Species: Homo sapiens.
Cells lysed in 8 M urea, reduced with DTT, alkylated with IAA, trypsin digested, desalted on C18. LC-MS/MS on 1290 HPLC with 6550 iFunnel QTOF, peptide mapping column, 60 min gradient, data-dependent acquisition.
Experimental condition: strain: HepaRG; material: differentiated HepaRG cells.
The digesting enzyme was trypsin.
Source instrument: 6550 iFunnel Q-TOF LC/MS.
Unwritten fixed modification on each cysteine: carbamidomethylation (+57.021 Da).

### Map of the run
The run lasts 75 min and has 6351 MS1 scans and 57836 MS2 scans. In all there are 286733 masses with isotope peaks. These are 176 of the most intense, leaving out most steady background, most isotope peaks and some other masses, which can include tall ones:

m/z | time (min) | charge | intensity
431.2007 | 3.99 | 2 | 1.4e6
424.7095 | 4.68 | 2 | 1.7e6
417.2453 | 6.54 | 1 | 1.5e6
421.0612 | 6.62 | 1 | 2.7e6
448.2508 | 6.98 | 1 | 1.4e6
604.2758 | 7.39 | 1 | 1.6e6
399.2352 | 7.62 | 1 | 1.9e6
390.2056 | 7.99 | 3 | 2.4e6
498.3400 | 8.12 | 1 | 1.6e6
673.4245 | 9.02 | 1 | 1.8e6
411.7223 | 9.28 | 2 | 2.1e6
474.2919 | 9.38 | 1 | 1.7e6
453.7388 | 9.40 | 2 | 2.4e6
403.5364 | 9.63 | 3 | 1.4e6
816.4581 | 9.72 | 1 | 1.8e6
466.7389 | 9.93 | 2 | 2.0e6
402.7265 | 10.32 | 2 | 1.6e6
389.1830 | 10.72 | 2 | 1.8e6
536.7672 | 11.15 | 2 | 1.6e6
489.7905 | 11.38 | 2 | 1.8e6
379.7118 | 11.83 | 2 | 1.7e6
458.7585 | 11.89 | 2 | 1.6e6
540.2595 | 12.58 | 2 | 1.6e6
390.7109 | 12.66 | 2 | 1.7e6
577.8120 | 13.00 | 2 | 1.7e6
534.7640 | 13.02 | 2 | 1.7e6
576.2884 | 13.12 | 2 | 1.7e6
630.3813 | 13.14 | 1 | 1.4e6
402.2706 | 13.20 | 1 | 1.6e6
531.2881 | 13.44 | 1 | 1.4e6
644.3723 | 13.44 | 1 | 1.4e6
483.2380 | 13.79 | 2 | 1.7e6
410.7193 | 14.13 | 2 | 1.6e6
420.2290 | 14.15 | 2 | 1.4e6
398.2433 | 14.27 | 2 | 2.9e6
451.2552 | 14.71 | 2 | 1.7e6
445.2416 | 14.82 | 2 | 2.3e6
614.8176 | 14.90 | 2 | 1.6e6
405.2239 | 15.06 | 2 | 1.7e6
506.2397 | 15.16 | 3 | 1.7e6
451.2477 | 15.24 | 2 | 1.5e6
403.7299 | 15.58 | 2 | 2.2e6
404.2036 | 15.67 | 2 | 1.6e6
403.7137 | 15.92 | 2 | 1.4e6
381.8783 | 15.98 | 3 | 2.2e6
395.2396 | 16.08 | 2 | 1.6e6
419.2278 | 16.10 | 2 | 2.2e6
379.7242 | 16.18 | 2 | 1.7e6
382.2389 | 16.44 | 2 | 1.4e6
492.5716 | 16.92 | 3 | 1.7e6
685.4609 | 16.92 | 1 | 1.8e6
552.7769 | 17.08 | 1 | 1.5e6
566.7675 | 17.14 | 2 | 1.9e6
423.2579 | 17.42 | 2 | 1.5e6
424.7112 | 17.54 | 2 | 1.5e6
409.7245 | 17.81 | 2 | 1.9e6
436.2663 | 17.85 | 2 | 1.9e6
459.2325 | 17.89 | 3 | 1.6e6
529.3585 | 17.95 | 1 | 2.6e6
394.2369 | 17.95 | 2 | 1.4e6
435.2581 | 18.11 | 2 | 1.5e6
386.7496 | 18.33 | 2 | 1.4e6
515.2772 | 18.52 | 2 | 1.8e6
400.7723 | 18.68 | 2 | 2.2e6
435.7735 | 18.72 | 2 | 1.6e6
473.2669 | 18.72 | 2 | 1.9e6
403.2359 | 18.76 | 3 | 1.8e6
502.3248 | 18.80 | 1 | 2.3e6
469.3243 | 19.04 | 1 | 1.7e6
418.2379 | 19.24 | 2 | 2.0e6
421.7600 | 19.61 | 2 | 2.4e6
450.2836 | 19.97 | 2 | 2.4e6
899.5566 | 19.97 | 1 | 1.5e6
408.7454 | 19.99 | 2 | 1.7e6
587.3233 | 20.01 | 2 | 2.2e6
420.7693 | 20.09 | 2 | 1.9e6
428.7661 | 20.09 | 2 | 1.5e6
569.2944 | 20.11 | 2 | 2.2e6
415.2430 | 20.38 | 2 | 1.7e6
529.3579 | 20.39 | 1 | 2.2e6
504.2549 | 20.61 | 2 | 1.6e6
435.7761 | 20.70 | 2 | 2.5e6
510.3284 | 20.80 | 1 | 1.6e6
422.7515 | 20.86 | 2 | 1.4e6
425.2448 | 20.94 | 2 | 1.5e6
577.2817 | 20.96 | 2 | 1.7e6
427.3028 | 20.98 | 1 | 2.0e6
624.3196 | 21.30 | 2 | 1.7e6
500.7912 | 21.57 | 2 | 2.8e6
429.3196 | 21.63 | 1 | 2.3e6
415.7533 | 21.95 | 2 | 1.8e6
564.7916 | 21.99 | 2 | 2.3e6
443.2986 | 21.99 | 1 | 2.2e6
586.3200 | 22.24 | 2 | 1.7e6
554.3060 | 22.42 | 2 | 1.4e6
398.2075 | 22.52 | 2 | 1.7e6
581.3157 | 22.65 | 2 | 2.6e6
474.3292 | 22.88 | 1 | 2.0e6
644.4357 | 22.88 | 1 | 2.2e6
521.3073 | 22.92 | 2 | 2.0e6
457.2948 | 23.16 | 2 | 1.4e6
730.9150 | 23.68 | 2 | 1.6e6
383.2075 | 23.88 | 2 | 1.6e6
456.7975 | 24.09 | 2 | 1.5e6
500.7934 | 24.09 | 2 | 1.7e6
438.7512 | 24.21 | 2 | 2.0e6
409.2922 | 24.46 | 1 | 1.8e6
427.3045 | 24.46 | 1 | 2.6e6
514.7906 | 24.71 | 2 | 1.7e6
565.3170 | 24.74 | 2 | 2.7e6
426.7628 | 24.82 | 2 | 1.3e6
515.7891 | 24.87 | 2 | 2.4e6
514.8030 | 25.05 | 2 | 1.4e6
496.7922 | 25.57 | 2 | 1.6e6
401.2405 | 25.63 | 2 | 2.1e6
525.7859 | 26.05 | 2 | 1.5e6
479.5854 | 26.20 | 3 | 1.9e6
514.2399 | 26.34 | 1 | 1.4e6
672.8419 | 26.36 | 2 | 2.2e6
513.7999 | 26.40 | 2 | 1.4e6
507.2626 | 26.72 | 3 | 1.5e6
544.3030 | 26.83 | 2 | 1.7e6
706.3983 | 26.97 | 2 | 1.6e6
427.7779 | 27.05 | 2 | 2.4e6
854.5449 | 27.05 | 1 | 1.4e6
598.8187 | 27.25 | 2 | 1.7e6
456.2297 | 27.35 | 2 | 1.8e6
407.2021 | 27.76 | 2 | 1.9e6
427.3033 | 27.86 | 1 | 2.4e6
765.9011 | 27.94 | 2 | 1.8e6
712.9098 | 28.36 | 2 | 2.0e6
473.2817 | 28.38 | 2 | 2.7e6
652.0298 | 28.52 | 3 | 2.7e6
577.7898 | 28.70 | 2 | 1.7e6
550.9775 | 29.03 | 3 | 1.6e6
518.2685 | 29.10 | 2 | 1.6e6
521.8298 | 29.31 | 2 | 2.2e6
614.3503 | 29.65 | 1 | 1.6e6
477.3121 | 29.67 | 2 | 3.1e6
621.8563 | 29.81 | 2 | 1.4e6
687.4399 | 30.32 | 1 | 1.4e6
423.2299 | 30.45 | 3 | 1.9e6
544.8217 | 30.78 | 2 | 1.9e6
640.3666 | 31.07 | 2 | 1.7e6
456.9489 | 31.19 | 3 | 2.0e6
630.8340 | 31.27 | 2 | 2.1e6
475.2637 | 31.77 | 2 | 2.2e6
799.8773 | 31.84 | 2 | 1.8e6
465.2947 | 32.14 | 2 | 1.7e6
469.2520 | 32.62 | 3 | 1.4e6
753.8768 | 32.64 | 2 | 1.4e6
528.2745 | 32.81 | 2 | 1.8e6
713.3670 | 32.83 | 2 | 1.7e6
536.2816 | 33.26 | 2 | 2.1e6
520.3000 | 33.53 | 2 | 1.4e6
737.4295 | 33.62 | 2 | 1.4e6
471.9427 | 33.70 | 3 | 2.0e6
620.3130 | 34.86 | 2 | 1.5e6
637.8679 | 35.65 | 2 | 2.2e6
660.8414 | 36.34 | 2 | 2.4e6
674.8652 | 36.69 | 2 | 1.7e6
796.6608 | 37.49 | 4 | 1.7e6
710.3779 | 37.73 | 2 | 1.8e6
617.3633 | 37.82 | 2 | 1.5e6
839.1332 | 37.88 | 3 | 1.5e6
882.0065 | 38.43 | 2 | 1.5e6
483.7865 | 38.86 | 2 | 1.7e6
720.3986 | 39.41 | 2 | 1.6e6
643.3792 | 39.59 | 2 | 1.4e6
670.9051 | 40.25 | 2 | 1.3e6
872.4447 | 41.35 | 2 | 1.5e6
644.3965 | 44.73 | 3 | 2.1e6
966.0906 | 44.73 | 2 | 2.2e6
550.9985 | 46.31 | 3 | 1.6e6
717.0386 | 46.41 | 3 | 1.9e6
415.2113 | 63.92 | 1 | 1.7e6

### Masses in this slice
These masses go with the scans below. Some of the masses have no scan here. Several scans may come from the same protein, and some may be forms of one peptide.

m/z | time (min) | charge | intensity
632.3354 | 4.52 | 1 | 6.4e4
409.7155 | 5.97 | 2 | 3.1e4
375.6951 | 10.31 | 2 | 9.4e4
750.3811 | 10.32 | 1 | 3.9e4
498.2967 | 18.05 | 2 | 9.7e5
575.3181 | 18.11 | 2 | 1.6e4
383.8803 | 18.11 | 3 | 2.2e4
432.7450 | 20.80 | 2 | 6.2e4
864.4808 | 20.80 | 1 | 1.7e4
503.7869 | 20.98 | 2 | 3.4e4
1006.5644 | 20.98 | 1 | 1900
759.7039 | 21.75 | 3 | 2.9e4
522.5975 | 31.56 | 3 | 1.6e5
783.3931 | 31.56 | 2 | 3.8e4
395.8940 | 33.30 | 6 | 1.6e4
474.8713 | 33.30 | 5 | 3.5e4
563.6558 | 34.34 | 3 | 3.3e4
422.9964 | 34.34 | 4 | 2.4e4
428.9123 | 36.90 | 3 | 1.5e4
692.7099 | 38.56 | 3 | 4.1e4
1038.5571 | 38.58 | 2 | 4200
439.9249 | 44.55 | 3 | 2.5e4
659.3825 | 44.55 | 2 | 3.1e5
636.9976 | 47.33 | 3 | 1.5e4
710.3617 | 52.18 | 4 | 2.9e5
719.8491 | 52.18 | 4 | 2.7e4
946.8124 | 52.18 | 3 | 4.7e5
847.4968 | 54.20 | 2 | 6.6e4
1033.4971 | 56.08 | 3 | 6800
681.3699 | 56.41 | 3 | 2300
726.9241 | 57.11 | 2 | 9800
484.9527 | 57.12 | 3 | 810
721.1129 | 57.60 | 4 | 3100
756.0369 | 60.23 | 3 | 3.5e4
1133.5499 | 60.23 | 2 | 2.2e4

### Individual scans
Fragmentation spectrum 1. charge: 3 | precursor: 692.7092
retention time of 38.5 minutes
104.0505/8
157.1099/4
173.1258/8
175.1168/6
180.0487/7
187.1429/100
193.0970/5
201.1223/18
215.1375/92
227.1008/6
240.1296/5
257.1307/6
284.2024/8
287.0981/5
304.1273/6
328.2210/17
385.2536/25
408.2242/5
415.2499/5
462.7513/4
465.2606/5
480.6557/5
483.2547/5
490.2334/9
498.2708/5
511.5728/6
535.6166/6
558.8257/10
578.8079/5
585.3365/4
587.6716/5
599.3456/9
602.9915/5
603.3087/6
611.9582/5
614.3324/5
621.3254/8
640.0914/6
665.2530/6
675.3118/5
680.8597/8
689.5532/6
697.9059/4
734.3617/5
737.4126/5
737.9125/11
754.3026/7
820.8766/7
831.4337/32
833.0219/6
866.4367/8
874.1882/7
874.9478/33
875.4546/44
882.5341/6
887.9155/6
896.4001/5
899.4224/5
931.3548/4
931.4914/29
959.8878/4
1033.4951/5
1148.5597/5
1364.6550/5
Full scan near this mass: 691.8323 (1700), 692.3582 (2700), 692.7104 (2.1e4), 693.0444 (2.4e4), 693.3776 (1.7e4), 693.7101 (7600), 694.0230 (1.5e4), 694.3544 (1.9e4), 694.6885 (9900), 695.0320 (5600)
Candidate sequences: {"TLISGMIDEPHAIVVDPLR": "98%"}
Peak identities:
* 104.05 = imm(M)
* 173.13 = internal IS-28
* 175.12 = y1
* 187.14 = a2
* 201.12 = internal IS
* 215.14 = b2
* 227.10 = internal EP
* 328.22 = b3
* 385.25 = y3
* 415.25 = b4
* 483.25 = y4-17
* 558.83 = y10(2+)
* 599.35 = y5
* 603.31 = b6
* 621.33 = y17(3+)
* 680.86 = y12(2+)
* 866.44 = y16-17(2+)
* 874.95 = y16(2+)
* 875.45 = y16(2+)+i
* 882.53 = y8
* 931.49 = y17(2+)

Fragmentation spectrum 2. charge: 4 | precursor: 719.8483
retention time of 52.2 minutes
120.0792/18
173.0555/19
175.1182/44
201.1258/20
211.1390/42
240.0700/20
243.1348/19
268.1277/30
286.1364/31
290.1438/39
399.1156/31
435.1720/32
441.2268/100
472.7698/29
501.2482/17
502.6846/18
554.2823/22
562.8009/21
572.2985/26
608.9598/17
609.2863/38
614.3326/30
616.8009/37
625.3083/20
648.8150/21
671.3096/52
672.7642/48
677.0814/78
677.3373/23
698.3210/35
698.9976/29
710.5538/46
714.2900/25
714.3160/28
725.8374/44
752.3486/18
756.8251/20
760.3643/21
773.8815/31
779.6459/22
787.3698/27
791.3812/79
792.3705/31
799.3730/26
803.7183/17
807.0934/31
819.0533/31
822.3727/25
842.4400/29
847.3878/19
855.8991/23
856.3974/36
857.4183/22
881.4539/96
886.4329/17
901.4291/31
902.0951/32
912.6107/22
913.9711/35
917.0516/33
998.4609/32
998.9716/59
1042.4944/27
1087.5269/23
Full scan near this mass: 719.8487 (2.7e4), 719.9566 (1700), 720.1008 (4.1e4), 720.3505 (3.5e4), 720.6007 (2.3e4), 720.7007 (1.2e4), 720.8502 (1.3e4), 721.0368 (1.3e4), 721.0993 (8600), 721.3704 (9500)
Candidate sequences: {"GDLENAFLNLVQCIQNKPLYFADR with a calcium ion in place of two protons (+37.947 Da); the site is not settled": "40%"}
Peak identities:
* 120.08 = imm(F)
* 173.06 = b2
* 175.12 = y1
* 268.13 = b3-18
* 286.14 = b3
* 290.14 = y2
* 441.23 = y7(2+)
* 501.25 = internal LVQC
* 671.31 = y5
* 881.45 = y7
* 902.10 = y22(3+)
* 998.46 = b17(2+)

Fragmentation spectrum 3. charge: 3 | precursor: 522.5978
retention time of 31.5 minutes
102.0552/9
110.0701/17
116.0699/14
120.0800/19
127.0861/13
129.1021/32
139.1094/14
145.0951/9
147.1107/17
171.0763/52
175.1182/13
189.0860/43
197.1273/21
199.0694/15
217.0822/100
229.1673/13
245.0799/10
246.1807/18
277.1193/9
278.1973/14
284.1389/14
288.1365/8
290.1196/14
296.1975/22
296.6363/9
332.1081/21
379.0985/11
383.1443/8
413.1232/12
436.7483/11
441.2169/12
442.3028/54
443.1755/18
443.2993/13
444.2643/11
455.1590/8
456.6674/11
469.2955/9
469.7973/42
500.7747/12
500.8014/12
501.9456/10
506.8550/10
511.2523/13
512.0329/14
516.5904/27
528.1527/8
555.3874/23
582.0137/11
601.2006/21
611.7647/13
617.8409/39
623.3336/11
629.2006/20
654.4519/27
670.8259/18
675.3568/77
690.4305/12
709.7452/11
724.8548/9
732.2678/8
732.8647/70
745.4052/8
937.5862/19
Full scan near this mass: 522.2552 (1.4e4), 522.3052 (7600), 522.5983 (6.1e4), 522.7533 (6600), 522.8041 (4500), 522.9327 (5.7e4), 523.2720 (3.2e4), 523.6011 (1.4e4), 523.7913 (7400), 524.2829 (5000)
Candidate sequences: {"TDDCHPWVLPVVK": "99%"}
Peak identities:
* 110.07 = imm(H)
* 129.10 = y1-18
* 147.11 = y1
* 189.09 = a2
* 197.13 = internal PV
* 199.07 = b2-18
* 217.08 = b2
* 246.18 = y2
* 278.20 = y5(2+)
* 284.14 = internal PW
* 296.20 = internal PVV
* 332.11 = b3
* 413.12 = internal DCH
* 442.30 = y4
* 456.67 = b7(2+)
* 469.30 = y8(2+)
* 516.59 = precursor-18(3+)
* 528.15 = internal DDCH
* 555.39 = y5
* 601.20 = a5
* 617.84 = y10(2+)
* 629.20 = b5
* 654.45 = y6
* 675.36 = y11(2+)
* 732.86 = y12(2+)
* 937.59 = y8

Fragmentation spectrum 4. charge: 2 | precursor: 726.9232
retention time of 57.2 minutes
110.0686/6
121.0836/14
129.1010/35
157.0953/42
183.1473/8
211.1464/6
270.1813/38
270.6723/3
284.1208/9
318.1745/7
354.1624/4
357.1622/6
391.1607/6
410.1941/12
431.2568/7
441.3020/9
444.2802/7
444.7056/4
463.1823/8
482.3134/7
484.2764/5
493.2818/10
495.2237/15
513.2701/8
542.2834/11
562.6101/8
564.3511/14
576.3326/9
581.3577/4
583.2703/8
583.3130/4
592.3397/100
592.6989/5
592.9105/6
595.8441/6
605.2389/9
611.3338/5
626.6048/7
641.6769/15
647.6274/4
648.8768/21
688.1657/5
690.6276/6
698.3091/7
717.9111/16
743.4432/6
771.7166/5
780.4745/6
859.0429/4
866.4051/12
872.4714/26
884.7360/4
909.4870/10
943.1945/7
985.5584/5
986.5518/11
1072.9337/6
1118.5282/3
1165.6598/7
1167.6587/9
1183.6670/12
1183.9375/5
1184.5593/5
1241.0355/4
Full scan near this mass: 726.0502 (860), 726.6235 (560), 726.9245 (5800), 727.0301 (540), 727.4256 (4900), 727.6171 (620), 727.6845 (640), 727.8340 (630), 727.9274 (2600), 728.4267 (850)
Candidate sequences: {"(carb)-ILPTLEAVAALGNK": "85%"}
Peak identities:
* 129.10 = a1
* 157.10 = b1
* 270.18 = b2
* 318.17 = y3
* 431.26 = y4
* 484.28 = y10-18(2+)
* 493.28 = y10(2+)
* 581.36 = b5
* 592.34 = y12(2+)
* 611.33 = internal PTLEAV
* 648.88 = y13(2+)
* 717.91 = precursor-18(2+)
* 743.44 = y8
* 872.47 = y9
* 985.56 = y10
* 1165.66 = y12-18
* 1183.67 = y12

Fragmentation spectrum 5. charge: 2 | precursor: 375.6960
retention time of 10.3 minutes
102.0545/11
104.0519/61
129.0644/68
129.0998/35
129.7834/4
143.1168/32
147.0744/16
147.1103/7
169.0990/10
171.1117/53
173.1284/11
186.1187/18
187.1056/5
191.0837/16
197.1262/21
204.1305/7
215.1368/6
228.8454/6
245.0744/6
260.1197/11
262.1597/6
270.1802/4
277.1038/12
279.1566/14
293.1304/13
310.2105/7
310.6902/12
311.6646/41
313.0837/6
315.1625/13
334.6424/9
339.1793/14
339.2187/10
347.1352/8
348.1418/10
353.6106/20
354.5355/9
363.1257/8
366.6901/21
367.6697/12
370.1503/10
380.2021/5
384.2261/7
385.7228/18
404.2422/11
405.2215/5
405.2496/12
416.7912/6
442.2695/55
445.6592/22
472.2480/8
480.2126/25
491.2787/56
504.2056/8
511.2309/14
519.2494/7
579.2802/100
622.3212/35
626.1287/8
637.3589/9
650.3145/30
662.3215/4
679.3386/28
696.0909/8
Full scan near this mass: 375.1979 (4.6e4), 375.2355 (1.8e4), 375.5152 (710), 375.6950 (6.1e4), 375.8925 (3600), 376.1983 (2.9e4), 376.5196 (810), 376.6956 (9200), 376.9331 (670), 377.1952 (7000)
Candidate sequences: {"AGMSSLKG": "99%"}
Peak identities:
* 104.05 = imm(M)
* 129.06 = b2
* 187.11 = y2-17
* 204.13 = y2
* 311.66 = y6(2+)
* 347.14 = b4
* 366.69 = precursor-18(2+)
* 404.24 = y4
* 491.28 = y5
* 622.32 = y6
* 662.32 = y7-17
* 679.34 = y7

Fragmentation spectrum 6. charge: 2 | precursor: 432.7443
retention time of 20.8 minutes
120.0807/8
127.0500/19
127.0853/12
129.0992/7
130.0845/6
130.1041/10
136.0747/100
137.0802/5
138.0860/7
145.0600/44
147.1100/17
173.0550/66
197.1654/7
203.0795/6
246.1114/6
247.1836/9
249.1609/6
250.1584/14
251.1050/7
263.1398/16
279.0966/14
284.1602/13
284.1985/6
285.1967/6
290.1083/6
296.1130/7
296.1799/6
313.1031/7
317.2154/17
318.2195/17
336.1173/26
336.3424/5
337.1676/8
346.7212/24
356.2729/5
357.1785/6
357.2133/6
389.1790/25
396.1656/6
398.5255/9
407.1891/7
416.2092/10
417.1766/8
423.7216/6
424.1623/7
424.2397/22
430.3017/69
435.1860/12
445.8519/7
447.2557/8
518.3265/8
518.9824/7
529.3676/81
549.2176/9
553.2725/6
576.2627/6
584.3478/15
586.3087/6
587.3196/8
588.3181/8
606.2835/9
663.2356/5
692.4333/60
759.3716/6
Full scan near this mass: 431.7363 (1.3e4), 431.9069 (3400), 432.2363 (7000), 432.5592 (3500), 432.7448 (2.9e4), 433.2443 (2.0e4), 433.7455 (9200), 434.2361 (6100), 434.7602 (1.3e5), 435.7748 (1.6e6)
Candidate sequences: {"GDYVLAVK": "99%"}
Peak identities:
* 130.08 = y1-17
* 136.07 = imm(Y)
* 137.08 = imm(Y)+i
* 145.06 = a2
* 147.11 = y1
* 173.06 = b2
* 263.14 = internal YV
* 279.10 = internal DY
* 284.20 = internal VLA
* 317.22 = y3
* 336.12 = b3
* 346.72 = y6(2+)
* 407.19 = a4
* 417.18 = b4-18
* 430.30 = y4
* 435.19 = b4
* 447.26 = internal YVLA
* 529.37 = y5
* 692.43 = y6

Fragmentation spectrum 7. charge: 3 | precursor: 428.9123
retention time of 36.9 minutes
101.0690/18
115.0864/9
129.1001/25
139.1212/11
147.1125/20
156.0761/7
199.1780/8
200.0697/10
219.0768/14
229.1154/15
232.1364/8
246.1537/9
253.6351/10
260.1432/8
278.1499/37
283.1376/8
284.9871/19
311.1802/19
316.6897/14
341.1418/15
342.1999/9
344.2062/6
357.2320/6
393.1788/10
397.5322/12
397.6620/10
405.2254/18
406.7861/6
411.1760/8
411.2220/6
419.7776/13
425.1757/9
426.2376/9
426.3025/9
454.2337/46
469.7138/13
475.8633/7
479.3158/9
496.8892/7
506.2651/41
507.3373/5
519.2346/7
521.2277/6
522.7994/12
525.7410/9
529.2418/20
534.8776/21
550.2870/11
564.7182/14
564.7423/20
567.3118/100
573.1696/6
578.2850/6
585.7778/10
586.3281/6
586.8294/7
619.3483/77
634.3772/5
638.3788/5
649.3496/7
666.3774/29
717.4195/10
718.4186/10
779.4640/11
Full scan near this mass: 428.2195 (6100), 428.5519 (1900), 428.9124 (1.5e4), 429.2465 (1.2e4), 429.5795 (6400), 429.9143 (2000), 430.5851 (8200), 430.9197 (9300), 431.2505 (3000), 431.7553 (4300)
Candidate sequences: {"IPDQLVILDMK": "99%"}
Peak identities:
* 147.11 = y1
* 229.12 = internal LD
* 253.64 = y4(2+)
* 260.14 = y2-18
* 278.15 = y2
* 341.14 = internal PDQ
* 342.20 = internal ILD
* 393.18 = y3
* 454.23 = b4
* 506.27 = y4
* 550.29 = b5-17
* 567.31 = b5
* 586.33 = y10(2+)
* 586.83 = y10(2+)+i
* 619.35 = y5
* 649.35 = b6-17
* 666.38 = b6
* 718.42 = y6
* 779.46 = b7

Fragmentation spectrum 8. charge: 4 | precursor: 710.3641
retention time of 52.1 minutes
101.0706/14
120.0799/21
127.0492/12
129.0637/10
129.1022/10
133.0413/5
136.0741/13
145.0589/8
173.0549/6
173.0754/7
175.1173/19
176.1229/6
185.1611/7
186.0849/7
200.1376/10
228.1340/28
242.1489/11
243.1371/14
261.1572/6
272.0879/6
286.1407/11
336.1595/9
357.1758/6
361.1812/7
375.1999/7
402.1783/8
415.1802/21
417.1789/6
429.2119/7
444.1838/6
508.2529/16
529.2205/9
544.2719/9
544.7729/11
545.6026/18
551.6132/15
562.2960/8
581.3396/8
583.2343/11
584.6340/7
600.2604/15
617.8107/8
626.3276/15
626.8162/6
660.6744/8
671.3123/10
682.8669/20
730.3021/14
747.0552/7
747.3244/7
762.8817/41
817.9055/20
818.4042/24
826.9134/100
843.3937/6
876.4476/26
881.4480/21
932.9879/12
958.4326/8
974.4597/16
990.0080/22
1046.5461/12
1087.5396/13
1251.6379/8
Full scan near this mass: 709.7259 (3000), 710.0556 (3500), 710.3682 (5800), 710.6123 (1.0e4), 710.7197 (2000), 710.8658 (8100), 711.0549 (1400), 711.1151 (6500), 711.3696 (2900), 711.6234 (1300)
Candidate sequences: {"GDLENAFLNLVQCIQNKPLYFADR": "99%"}
Peak identities:
* 101.07 = imm(Q)
* 120.08 = imm(F)
* 133.04 = imm(C(cam))
* 136.07 = imm(Y)
* 145.06 = a2
* 173.05 = b2
* 175.12 = y1
* 176.12 = y1+i
* 186.08 = internal NA
* 200.14 = internal LN-28
* 228.13 = internal LN
* 242.15 = internal IQ
* 261.16 = internal FL
* 286.14 = b3
* 336.16 = y5(2+)
* 357.18 = internal LEN
* 361.18 = y3
* 375.20 = y9(3+)
* 402.18 = internal QCI
* 415.18 = b4
* 508.25 = y4
* 529.22 = b5
* 551.61 = y13(3+)
* 562.30 = y9(2+)
* 583.23 = b6-17
* 584.63 = y14(3+)
* 600.26 = b6
* 617.81 = y10-17(2+)
* 626.33 = y10(2+)
* 671.31 = y5
* 682.87 = y11(2+)
* 730.30 = b7-17
* 747.06 = y18(3+)
* 747.32 = b7
* 762.88 = y12(2+)
* 817.91 = y13-18(2+)
* 818.40 = y13-17(2+)
* 826.91 = y13(2+)
* 843.39 = b8-17
* 876.45 = y14(2+)
* 881.45 = y7
* 932.99 = y15(2+)
* 974.46 = b9
* 990.01 = y16(2+)
* 1046.55 = y17(2+)
* 1087.54 = b10
* 1251.64 = y10

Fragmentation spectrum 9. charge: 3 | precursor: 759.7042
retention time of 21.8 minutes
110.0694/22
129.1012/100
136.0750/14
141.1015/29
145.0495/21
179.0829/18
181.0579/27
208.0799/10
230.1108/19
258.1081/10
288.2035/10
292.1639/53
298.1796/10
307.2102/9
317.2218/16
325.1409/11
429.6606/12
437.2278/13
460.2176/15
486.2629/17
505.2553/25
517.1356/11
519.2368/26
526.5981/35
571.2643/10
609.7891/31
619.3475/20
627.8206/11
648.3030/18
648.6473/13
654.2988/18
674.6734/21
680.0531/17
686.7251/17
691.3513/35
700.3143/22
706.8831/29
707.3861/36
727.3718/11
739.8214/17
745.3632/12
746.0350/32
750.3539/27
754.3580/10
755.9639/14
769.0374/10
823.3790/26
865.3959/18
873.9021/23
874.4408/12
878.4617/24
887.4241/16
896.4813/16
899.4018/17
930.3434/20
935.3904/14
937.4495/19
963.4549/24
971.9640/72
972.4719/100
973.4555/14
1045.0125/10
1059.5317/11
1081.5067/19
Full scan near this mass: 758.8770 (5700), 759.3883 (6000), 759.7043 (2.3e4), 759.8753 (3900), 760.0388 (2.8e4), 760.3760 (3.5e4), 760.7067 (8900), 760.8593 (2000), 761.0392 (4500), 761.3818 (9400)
Candidate sequences: {"(carb)-YKPVTNQVECHPYLTQEK": "25%", "YK(carb)PVTNQVECHPYLTQEK": "10%"}
Peak identities, taking the likeliest candidate:
* 110.07 = imm(H)
* 129.10 = y1-18
* 136.08 = imm(Y)
* 179.08 = a1
* 505.26 = y4
* 700.31 = b11(2+)
* 823.38 = y13(2+)
* 865.40 = y14-17(2+)
* 873.90 = y14(2+)
* 874.44 = b7
* 878.46 = y7
* 937.45 = b15(2+)
* 963.45 = y16-17(2+)
* 971.96 = y16(2+)
* 972.47 = y16(2+)+i

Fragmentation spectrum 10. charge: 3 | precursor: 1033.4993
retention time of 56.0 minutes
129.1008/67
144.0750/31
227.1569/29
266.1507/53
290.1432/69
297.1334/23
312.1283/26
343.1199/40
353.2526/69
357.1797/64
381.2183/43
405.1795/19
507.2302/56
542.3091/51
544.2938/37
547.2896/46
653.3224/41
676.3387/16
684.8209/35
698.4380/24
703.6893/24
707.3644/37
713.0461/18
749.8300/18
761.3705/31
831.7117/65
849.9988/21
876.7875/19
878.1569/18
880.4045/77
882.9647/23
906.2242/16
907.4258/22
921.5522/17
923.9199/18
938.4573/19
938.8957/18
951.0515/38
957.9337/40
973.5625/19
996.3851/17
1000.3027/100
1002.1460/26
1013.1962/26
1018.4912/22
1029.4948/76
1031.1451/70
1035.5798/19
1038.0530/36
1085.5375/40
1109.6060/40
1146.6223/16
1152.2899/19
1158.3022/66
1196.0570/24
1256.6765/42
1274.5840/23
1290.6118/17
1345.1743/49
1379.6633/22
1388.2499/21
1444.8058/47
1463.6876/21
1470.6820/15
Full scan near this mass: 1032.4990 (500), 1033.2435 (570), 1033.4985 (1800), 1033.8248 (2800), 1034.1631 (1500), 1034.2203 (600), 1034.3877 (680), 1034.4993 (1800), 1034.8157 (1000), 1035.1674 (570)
Candidate sequences: no confident match

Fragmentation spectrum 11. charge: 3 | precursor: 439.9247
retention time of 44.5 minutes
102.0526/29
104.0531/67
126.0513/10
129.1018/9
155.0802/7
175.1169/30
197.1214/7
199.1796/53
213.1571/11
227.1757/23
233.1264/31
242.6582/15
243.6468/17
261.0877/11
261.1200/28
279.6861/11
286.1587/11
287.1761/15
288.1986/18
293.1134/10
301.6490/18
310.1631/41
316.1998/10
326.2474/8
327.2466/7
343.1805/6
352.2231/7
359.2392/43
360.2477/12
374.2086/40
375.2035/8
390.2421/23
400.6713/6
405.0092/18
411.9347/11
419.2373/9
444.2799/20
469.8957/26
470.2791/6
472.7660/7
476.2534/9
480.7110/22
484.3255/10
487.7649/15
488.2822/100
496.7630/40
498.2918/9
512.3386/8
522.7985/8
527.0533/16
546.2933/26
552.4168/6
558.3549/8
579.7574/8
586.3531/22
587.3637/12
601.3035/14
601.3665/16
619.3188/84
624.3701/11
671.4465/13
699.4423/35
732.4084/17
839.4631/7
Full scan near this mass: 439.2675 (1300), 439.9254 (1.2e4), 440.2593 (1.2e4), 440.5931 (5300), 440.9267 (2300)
Candidate sequences: {"LLVPYLMEAIR": "99%"}
Peak identities:
* 104.05 = imm(M)
* 175.12 = y1
* 199.18 = a2
* 213.16 = internal LV
* 227.18 = b2
* 233.13 = internal PY-28
* 261.09 = internal ME
* 261.12 = internal PY
* 288.20 = y2
* 301.65 = y5-17(2+)
* 310.16 = y5(2+)
* 326.25 = b3
* 359.24 = y3
* 374.21 = internal PYL
* 470.28 = y4-18
* 487.76 = y8-18(2+)
* 488.28 = y4
* 496.76 = y8(2+)
* 546.29 = y9(2+)
* 586.35 = b5
* 601.30 = y5-18
* 619.32 = y5
* 671.45 = a6
* 699.44 = b6
* 732.41 = y6

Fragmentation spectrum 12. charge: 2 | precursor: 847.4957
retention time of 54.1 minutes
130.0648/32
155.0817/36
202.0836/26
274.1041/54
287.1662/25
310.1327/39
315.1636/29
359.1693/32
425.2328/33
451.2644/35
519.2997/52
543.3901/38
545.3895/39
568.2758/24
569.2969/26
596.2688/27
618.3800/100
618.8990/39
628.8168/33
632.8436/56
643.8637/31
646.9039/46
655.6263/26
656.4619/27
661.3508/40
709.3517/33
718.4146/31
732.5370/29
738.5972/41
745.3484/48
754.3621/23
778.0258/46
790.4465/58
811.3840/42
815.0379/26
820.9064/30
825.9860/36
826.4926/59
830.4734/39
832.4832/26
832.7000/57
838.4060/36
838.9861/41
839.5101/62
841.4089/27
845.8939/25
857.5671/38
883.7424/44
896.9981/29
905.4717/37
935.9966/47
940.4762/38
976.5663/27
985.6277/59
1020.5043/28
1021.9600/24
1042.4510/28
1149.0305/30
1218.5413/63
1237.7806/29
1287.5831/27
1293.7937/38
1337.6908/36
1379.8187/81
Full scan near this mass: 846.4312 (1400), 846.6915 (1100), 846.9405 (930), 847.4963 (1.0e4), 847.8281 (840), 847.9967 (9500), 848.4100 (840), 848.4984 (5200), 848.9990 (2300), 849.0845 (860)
Candidate sequences: {"(carb)-SALSGHLETVILGLLK": "50%"}
Peak identities:
* 202.08 = b2
* 287.17 = a3
* 315.16 = b3
* 543.39 = y5
* 568.28 = a6
* 596.27 = b6
* 618.38 = y11(2+)
* 632.84 = b12(2+)
* 646.90 = y12(2+)
* 656.46 = y6
* 661.35 = b13(2+)
* 709.35 = b7
* 838.41 = b8
* 838.99 = precursor-17(2+)
* 985.63 = y9
* 1020.50 = b10-18
* 1379.82 = y13

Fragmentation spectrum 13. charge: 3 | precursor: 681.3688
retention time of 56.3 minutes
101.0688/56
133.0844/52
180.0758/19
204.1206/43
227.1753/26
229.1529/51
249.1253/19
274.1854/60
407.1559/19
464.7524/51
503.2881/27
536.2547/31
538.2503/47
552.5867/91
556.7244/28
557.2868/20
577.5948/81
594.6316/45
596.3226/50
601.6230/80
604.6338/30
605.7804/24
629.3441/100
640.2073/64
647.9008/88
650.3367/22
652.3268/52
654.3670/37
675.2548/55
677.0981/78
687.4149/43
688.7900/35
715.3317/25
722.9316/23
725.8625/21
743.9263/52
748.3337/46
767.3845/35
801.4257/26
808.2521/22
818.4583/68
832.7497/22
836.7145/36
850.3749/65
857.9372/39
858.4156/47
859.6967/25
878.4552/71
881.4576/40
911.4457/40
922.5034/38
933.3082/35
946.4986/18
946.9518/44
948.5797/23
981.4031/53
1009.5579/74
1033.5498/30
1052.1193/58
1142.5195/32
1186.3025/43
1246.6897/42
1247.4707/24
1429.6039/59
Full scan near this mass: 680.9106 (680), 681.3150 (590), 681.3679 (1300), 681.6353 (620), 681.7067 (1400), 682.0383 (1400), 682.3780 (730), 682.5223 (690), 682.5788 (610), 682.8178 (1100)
Candidate sequences: {"EPESILQVLSQMEK(carb)IVR": "40%"}
Peak identities:
* 274.19 = y2
* 464.75 = y7-18(2+)
* 538.25 = b5-18
* 687.41 = y5
* 743.93 = y12(2+)
* 801.43 = y6-17
* 818.46 = y6
* 878.46 = b8-18
* 1009.56 = b9
* 1033.55 = y8

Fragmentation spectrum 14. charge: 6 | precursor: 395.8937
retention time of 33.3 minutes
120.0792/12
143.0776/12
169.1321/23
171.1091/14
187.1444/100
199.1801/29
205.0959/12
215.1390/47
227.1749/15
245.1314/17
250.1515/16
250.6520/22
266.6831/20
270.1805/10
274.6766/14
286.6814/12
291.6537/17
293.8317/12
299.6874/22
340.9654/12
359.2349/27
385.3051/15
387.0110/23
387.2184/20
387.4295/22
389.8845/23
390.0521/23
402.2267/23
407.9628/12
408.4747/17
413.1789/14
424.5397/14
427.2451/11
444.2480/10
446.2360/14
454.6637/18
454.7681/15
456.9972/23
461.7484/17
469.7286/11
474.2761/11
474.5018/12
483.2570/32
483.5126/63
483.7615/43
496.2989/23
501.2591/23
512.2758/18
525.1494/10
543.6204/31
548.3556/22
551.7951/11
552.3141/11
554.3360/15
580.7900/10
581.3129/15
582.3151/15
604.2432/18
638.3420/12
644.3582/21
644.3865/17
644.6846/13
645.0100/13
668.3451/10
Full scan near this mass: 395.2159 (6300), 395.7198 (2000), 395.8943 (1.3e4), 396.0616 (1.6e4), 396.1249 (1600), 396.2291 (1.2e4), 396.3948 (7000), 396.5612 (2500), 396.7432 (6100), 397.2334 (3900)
Candidate sequences: {"TLLISTLHRPMDLHVFHALR": "90%"}
Peak identities:
* 120.08 = imm(F)
* 187.14 = a2
* 215.14 = b2
* 293.83 = y7(3+)
* 359.23 = y3
* 496.30 = y4
* 543.62 = y13(3+)
* 581.31 = y14(3+)
* 668.35 = y11(2+)

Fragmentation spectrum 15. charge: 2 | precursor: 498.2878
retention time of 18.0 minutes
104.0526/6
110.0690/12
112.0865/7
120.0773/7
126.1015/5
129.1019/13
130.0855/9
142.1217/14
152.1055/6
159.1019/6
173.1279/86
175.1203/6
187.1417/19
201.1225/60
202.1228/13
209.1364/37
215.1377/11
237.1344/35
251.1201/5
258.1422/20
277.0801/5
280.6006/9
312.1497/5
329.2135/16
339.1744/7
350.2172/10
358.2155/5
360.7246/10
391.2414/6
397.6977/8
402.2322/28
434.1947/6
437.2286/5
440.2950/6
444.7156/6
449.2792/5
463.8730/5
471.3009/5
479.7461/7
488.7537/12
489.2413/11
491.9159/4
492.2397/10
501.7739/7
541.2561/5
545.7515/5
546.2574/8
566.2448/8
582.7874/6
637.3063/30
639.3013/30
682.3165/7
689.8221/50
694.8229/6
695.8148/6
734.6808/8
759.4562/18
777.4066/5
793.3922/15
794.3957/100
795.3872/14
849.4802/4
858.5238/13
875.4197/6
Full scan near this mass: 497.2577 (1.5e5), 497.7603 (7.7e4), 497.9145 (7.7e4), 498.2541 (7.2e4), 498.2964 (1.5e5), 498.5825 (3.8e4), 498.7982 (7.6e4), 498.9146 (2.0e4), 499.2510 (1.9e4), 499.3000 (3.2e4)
Candidate sequences: {"HVLDRSLR": "75%", "HVLATLGER": "15%"}
Peak identities, taking the likeliest candidate:
* 110.07 = imm(H)
* 112.09 = imm(R-17)
* 175.12 = y1
* 209.14 = a2
* 237.13 = b2
* 350.22 = b3
* 358.22 = y3-17
* 402.23 = b7-18(2+)
* 759.46 = y6
* 858.52 = y7

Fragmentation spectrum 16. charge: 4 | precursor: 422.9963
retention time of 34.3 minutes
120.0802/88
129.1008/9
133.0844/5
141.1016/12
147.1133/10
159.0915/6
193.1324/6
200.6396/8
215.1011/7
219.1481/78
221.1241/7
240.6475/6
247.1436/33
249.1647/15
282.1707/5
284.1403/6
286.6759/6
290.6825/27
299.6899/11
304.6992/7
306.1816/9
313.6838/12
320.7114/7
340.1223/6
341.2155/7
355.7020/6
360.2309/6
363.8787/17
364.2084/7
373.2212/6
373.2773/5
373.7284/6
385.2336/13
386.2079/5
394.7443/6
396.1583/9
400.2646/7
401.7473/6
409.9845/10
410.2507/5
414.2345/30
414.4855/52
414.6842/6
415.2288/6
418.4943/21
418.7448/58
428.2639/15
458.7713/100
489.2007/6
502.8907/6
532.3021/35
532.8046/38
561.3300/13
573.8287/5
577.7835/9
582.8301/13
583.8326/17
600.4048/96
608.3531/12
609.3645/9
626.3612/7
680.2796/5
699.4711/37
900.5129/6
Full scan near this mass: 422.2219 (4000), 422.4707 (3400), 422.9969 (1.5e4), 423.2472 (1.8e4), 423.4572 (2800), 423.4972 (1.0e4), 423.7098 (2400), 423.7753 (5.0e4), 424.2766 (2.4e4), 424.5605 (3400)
Candidate sequences: {"KLWPTFFERPLVR": "99%"}
Peak identities:
* 120.08 = imm(F)
* 159.09 = imm(W)
* 306.18 = y7(3+)
* 313.68 = b5(2+)
* 320.71 = y5(2+)
* 385.23 = y6(2+)
* 400.26 = a3
* 410.25 = b3-18
* 418.49 = precursor-18(4+)
* 418.74 = precursor-17(4+)
* 428.26 = b3
* 458.77 = y7(2+)
* 532.30 = y8(2+)
* 532.80 = y8(2+)+i
* 573.83 = y9-18(2+)
* 582.83 = y9(2+)
* 608.35 = b5-18
* 626.36 = b5

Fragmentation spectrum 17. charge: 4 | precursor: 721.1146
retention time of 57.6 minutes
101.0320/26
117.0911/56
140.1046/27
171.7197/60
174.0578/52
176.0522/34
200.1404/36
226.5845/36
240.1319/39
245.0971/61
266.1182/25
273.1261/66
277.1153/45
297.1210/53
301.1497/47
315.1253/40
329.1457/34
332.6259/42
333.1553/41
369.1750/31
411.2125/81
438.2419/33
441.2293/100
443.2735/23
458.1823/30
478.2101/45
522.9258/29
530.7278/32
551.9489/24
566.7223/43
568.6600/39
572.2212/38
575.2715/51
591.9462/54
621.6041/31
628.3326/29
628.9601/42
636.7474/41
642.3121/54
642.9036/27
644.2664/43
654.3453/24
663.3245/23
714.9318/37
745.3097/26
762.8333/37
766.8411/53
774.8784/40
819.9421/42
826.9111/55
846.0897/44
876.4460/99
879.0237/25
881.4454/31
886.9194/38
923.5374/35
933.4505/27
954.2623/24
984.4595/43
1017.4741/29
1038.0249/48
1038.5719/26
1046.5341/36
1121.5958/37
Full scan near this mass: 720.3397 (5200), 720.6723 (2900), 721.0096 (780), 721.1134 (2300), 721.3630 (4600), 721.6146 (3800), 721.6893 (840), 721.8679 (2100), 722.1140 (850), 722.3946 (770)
Candidate sequences: {"(carb)-GDLENAFLNLVQCIQNKPLYFADR": "35%"}
Peak identities:
* 301.15 = a3
* 329.15 = b3
* 333.16 = internal NAF
* 441.23 = y7(2+)
* 458.18 = b4
* 572.22 = b5
* 826.91 = y13(2+)
* 876.45 = y14(2+)
* 881.45 = y7
* 1017.47 = b9
* 1038.02 = y17-17(2+)
* 1046.53 = y17(2+)

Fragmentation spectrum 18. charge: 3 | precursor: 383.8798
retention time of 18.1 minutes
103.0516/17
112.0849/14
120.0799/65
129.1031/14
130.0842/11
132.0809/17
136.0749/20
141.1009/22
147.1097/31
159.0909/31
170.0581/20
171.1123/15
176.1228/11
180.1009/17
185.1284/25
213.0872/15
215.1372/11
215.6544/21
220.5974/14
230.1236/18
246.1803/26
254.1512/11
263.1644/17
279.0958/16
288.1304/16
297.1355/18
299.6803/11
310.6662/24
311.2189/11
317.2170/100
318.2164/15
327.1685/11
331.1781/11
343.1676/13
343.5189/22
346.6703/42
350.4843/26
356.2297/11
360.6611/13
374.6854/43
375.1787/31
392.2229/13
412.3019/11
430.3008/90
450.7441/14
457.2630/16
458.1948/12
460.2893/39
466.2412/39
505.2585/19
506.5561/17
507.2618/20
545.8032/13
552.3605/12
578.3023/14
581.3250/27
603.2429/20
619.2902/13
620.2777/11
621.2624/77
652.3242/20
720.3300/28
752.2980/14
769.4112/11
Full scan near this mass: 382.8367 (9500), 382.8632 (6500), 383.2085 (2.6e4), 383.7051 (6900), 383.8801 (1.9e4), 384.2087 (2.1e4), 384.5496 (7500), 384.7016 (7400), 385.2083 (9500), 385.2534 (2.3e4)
Relative to scan 6, this peptide measures about 285.14 Da heavier. The peaks in common include scan 6's y3 and y4. Moved by the same mass: that scan's b2 to 458.19 (b4 here), b3 to 621.26 (b5 here), b4 to 720.33 (b6 here).
Candidate sequences: {"ERGDYVLAVK": "99%"}
Peak identities:
* 112.08 = imm(R-17)
* 129.10 = y1-18
* 130.08 = y1-17
* 136.07 = imm(Y)
* 215.65 = y4(2+)
* 220.60 = b4-18(2+)
* 246.18 = y2
* 317.22 = y3
* 343.17 = b3
* 430.30 = y4
* 458.19 = b4
* 603.24 = b5-18
* 621.26 = b5
* 720.33 = b6

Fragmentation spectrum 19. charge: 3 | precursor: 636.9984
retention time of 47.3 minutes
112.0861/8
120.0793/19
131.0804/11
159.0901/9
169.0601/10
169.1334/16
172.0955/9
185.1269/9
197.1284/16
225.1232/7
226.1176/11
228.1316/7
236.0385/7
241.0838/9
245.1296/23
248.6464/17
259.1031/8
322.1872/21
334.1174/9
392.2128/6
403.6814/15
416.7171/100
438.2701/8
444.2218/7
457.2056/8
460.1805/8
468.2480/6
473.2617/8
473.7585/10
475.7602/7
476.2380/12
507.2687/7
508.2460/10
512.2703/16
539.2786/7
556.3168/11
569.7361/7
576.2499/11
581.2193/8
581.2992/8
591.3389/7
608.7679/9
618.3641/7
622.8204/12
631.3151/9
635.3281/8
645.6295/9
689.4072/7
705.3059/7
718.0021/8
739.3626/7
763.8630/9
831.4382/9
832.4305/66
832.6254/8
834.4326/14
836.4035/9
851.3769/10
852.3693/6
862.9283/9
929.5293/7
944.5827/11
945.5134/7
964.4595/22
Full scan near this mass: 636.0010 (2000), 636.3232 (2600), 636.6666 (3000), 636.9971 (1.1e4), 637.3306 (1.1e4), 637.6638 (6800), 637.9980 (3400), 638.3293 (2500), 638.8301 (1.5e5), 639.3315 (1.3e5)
Candidate sequences: {"RGFQEAFQLQLCQKR": "45%", "LAMQEFMILPVGAANFR picked at isotope +1": "25%"}
Peak identities, taking the likeliest candidate:
* 112.09 = imm(R-17)
* 120.08 = imm(F)
* 172.10 = b3-18(2+)
* 245.13 = b4(2+)
* 416.72 = y6(2+)
* 473.26 = y7(2+)
* 539.28 = b9(2+)
* 631.32 = precursor-17(3+)
* 832.43 = y6
* 836.40 = b7
* 945.51 = y7
* 964.46 = b8

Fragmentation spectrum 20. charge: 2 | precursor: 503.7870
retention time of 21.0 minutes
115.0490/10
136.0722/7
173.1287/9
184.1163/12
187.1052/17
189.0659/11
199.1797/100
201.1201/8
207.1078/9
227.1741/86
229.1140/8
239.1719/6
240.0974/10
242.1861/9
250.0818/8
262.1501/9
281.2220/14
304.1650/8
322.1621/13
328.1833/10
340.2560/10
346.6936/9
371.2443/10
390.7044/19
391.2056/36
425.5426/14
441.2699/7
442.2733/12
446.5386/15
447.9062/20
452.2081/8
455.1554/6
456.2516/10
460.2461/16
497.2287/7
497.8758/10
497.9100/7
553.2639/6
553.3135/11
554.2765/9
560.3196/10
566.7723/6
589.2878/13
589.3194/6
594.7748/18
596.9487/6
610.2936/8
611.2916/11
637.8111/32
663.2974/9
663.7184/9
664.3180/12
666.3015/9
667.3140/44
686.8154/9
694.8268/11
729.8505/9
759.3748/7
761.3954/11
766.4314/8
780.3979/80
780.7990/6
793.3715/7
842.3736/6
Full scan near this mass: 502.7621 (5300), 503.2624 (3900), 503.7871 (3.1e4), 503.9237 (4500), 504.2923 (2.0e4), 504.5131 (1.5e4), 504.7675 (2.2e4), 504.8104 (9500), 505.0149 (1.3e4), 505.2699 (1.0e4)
Candidate sequences: {"ILLGGYQSR": "99%"}
Peak identities:
* 199.18 = a2
* 227.17 = b2
* 262.15 = y2
* 340.26 = b3
* 390.70 = y7(2+)
* 553.26 = y4
* 610.29 = y5
* 667.31 = y6
* 780.40 = y7

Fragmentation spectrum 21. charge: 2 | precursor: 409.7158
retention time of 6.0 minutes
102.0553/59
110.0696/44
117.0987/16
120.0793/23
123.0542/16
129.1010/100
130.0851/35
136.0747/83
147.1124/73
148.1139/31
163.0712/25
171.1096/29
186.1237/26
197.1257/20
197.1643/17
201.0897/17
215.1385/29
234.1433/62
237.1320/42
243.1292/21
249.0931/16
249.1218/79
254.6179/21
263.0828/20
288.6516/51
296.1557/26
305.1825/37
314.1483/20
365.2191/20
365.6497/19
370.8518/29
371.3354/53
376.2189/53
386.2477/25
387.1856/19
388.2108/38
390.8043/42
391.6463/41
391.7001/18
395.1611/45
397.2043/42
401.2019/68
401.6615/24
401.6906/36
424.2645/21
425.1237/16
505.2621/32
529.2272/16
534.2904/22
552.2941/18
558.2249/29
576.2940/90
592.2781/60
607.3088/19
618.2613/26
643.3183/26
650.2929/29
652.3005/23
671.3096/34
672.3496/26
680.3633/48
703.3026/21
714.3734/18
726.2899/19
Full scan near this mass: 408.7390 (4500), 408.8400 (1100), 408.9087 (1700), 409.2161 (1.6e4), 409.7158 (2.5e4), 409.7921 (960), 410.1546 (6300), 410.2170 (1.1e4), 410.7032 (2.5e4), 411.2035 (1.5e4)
Candidate sequences: {"ELAEAASK": "99%"}
Peak identities:
* 102.06 = a1
* 129.10 = y1-18
* 130.09 = y1-17
* 147.11 = y1
* 215.14 = a2
* 234.14 = y2
* 243.13 = b2
* 288.65 = y6(2+)
* 296.16 = b3-18
* 305.18 = y3
* 376.22 = y4
* 401.20 = precursor-17(2+)
* 505.26 = y5
* 576.29 = y6
* 672.35 = y7-17

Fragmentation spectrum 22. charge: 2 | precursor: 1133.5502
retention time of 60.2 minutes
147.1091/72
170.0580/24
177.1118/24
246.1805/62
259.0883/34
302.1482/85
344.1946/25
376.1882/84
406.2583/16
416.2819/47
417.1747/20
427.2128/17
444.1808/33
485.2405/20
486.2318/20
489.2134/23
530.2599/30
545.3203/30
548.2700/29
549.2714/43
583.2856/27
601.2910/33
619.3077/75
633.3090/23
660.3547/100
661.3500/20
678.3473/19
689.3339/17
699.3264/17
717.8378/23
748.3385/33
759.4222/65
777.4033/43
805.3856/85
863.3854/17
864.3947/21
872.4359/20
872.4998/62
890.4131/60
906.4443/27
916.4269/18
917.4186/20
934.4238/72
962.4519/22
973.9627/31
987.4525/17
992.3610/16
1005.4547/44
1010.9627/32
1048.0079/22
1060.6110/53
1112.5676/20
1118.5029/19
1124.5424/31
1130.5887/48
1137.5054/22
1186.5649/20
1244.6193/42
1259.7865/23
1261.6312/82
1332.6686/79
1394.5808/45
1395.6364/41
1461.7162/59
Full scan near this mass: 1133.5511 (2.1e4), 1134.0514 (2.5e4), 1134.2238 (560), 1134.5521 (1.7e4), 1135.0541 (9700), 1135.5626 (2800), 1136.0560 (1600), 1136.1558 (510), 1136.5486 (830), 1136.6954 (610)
Candidate sequences: {"ATFLDAWEAMEELVDEGLVK": "99%"}
Peak identities:
* 246.18 = y2
* 302.15 = b3-18
* 376.19 = internal FLD
* 416.28 = y4
* 486.23 = internal LDAW
* 530.26 = b5-18
* 545.32 = y5
* 548.27 = b5
* 601.29 = b6-18
* 619.31 = b6
* 660.35 = y6
* 759.42 = y7
* 805.39 = b7
* 872.50 = y8
* 916.43 = b8-18
* 917.42 = y16(2+)
* 934.42 = b8
* 973.96 = y17(2+)
* 987.45 = b9-18
* 1005.45 = b9
* 1112.57 = y10-18
* 1118.50 = b10-18
* 1124.54 = precursor-18(2+)
* 1130.59 = y10
* 1244.62 = y11-17
* 1261.63 = y11
* 1332.67 = y12
* 1394.58 = b12
* 1461.72 = y13

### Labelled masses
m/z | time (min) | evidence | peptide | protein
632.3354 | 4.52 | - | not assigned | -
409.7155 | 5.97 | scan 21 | ELAEAASK | PPHLN1
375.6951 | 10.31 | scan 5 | AGMSSLKG | CCT6A
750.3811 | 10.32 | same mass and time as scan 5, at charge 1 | AGMSSLKG | CCT6A
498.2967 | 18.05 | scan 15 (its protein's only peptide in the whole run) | HVLDRSLR (uncertain) | XKR4, if the peptide is right (rests on one peptide)
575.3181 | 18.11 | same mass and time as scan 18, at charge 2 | ERGDYVLAVK | FLNB
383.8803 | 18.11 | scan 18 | ERGDYVLAVK | FLNB
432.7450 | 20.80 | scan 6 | GDYVLAVK | FLNB
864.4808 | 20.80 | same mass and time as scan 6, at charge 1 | GDYVLAVK | FLNB
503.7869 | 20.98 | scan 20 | ILLGGYQSR | CDC5L
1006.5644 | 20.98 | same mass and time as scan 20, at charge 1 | ILLGGYQSR | CDC5L
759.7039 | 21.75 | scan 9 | (carb)-YKPVTNQVECHPYLTQEK (only a guess) | AKR1B10 (or a close relative), if the peptide is right
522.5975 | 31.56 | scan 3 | TDDCHPWVLPVVK | GOT1
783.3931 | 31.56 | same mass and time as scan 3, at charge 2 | TDDCHPWVLPVVK | GOT1
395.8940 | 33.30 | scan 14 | TLLISTLHRPMDLHVFHALR | LRP1
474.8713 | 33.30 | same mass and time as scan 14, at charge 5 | TLLISTLHRPMDLHVFHALR | LRP1
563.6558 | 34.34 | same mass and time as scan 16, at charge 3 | KLWPTFFERPLVR | AKR1B10
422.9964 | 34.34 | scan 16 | KLWPTFFERPLVR | AKR1B10
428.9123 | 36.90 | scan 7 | IPDQLVILDMK | TMED10
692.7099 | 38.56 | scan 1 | TLISGMIDEPHAIVVDPLR | LRP1
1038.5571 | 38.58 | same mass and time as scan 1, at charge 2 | TLISGMIDEPHAIVVDPLR | LRP1
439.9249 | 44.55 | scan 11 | LLVPYLMEAIR | HADH
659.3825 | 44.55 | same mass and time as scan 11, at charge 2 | LLVPYLMEAIR | HADH
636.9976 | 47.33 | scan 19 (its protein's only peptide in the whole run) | RGFQEAFQLQLCQKR (only a guess) | NPFFR2, if the peptide is right (rests on one peptide)
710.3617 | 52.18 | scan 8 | GDLENAFLNLVQCIQNKPLYFADR | ANXA2
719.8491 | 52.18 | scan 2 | GDLENAFLNLVQCIQNKPLYFADR + a calcium ion in place of two protons (+37.947 Da) (site open) (only a guess) | ANXA2, if the peptide is right
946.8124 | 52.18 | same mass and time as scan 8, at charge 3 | GDLENAFLNLVQCIQNKPLYFADR | ANXA2
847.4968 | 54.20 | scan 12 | (carb)-SALSGHLETVILGLLK (uncertain) | ANXA2 (or a close relative), if the peptide is right
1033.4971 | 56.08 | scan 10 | not assigned | -
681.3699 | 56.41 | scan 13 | EPESILQVLSQMEK(carb)IVR (only a guess) | GOT1, if the peptide is right
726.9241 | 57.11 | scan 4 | (carb)-ILPTLEAVAALGNK | ILF2
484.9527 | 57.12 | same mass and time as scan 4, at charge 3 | (carb)-ILPTLEAVAALGNK | ILF2
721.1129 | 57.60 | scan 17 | (carb)-GDLENAFLNLVQCIQNKPLYFADR (only a guess) | ANXA2, if the peptide is right
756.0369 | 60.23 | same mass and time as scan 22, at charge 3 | ATFLDAWEAMEELVDEGLVK | AKR1B10
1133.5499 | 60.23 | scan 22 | ATFLDAWEAMEELVDEGLVK | AKR1B10

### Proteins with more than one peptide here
- Scans 1 and 14: 2 peptides of Prolow-density lipoprotein receptor-related protein 1 (LRP1, Q07954). These scans cover residues 3266-3285 and 3994-4012 of its 4544 residues.
- Scans 6 and 18: 2 peptides of Filamin-B (FLNB, O75369). These scans cover residues 2577-2586 of its 2602 residues.
- Scans 16 and 22: 2 peptides of Aldo-keto reductase family 1 member B10 (AKR1B10, O60218). These scans cover residues 78-90 and 136-155 of its 316 residues. Scan 9 may belong here too.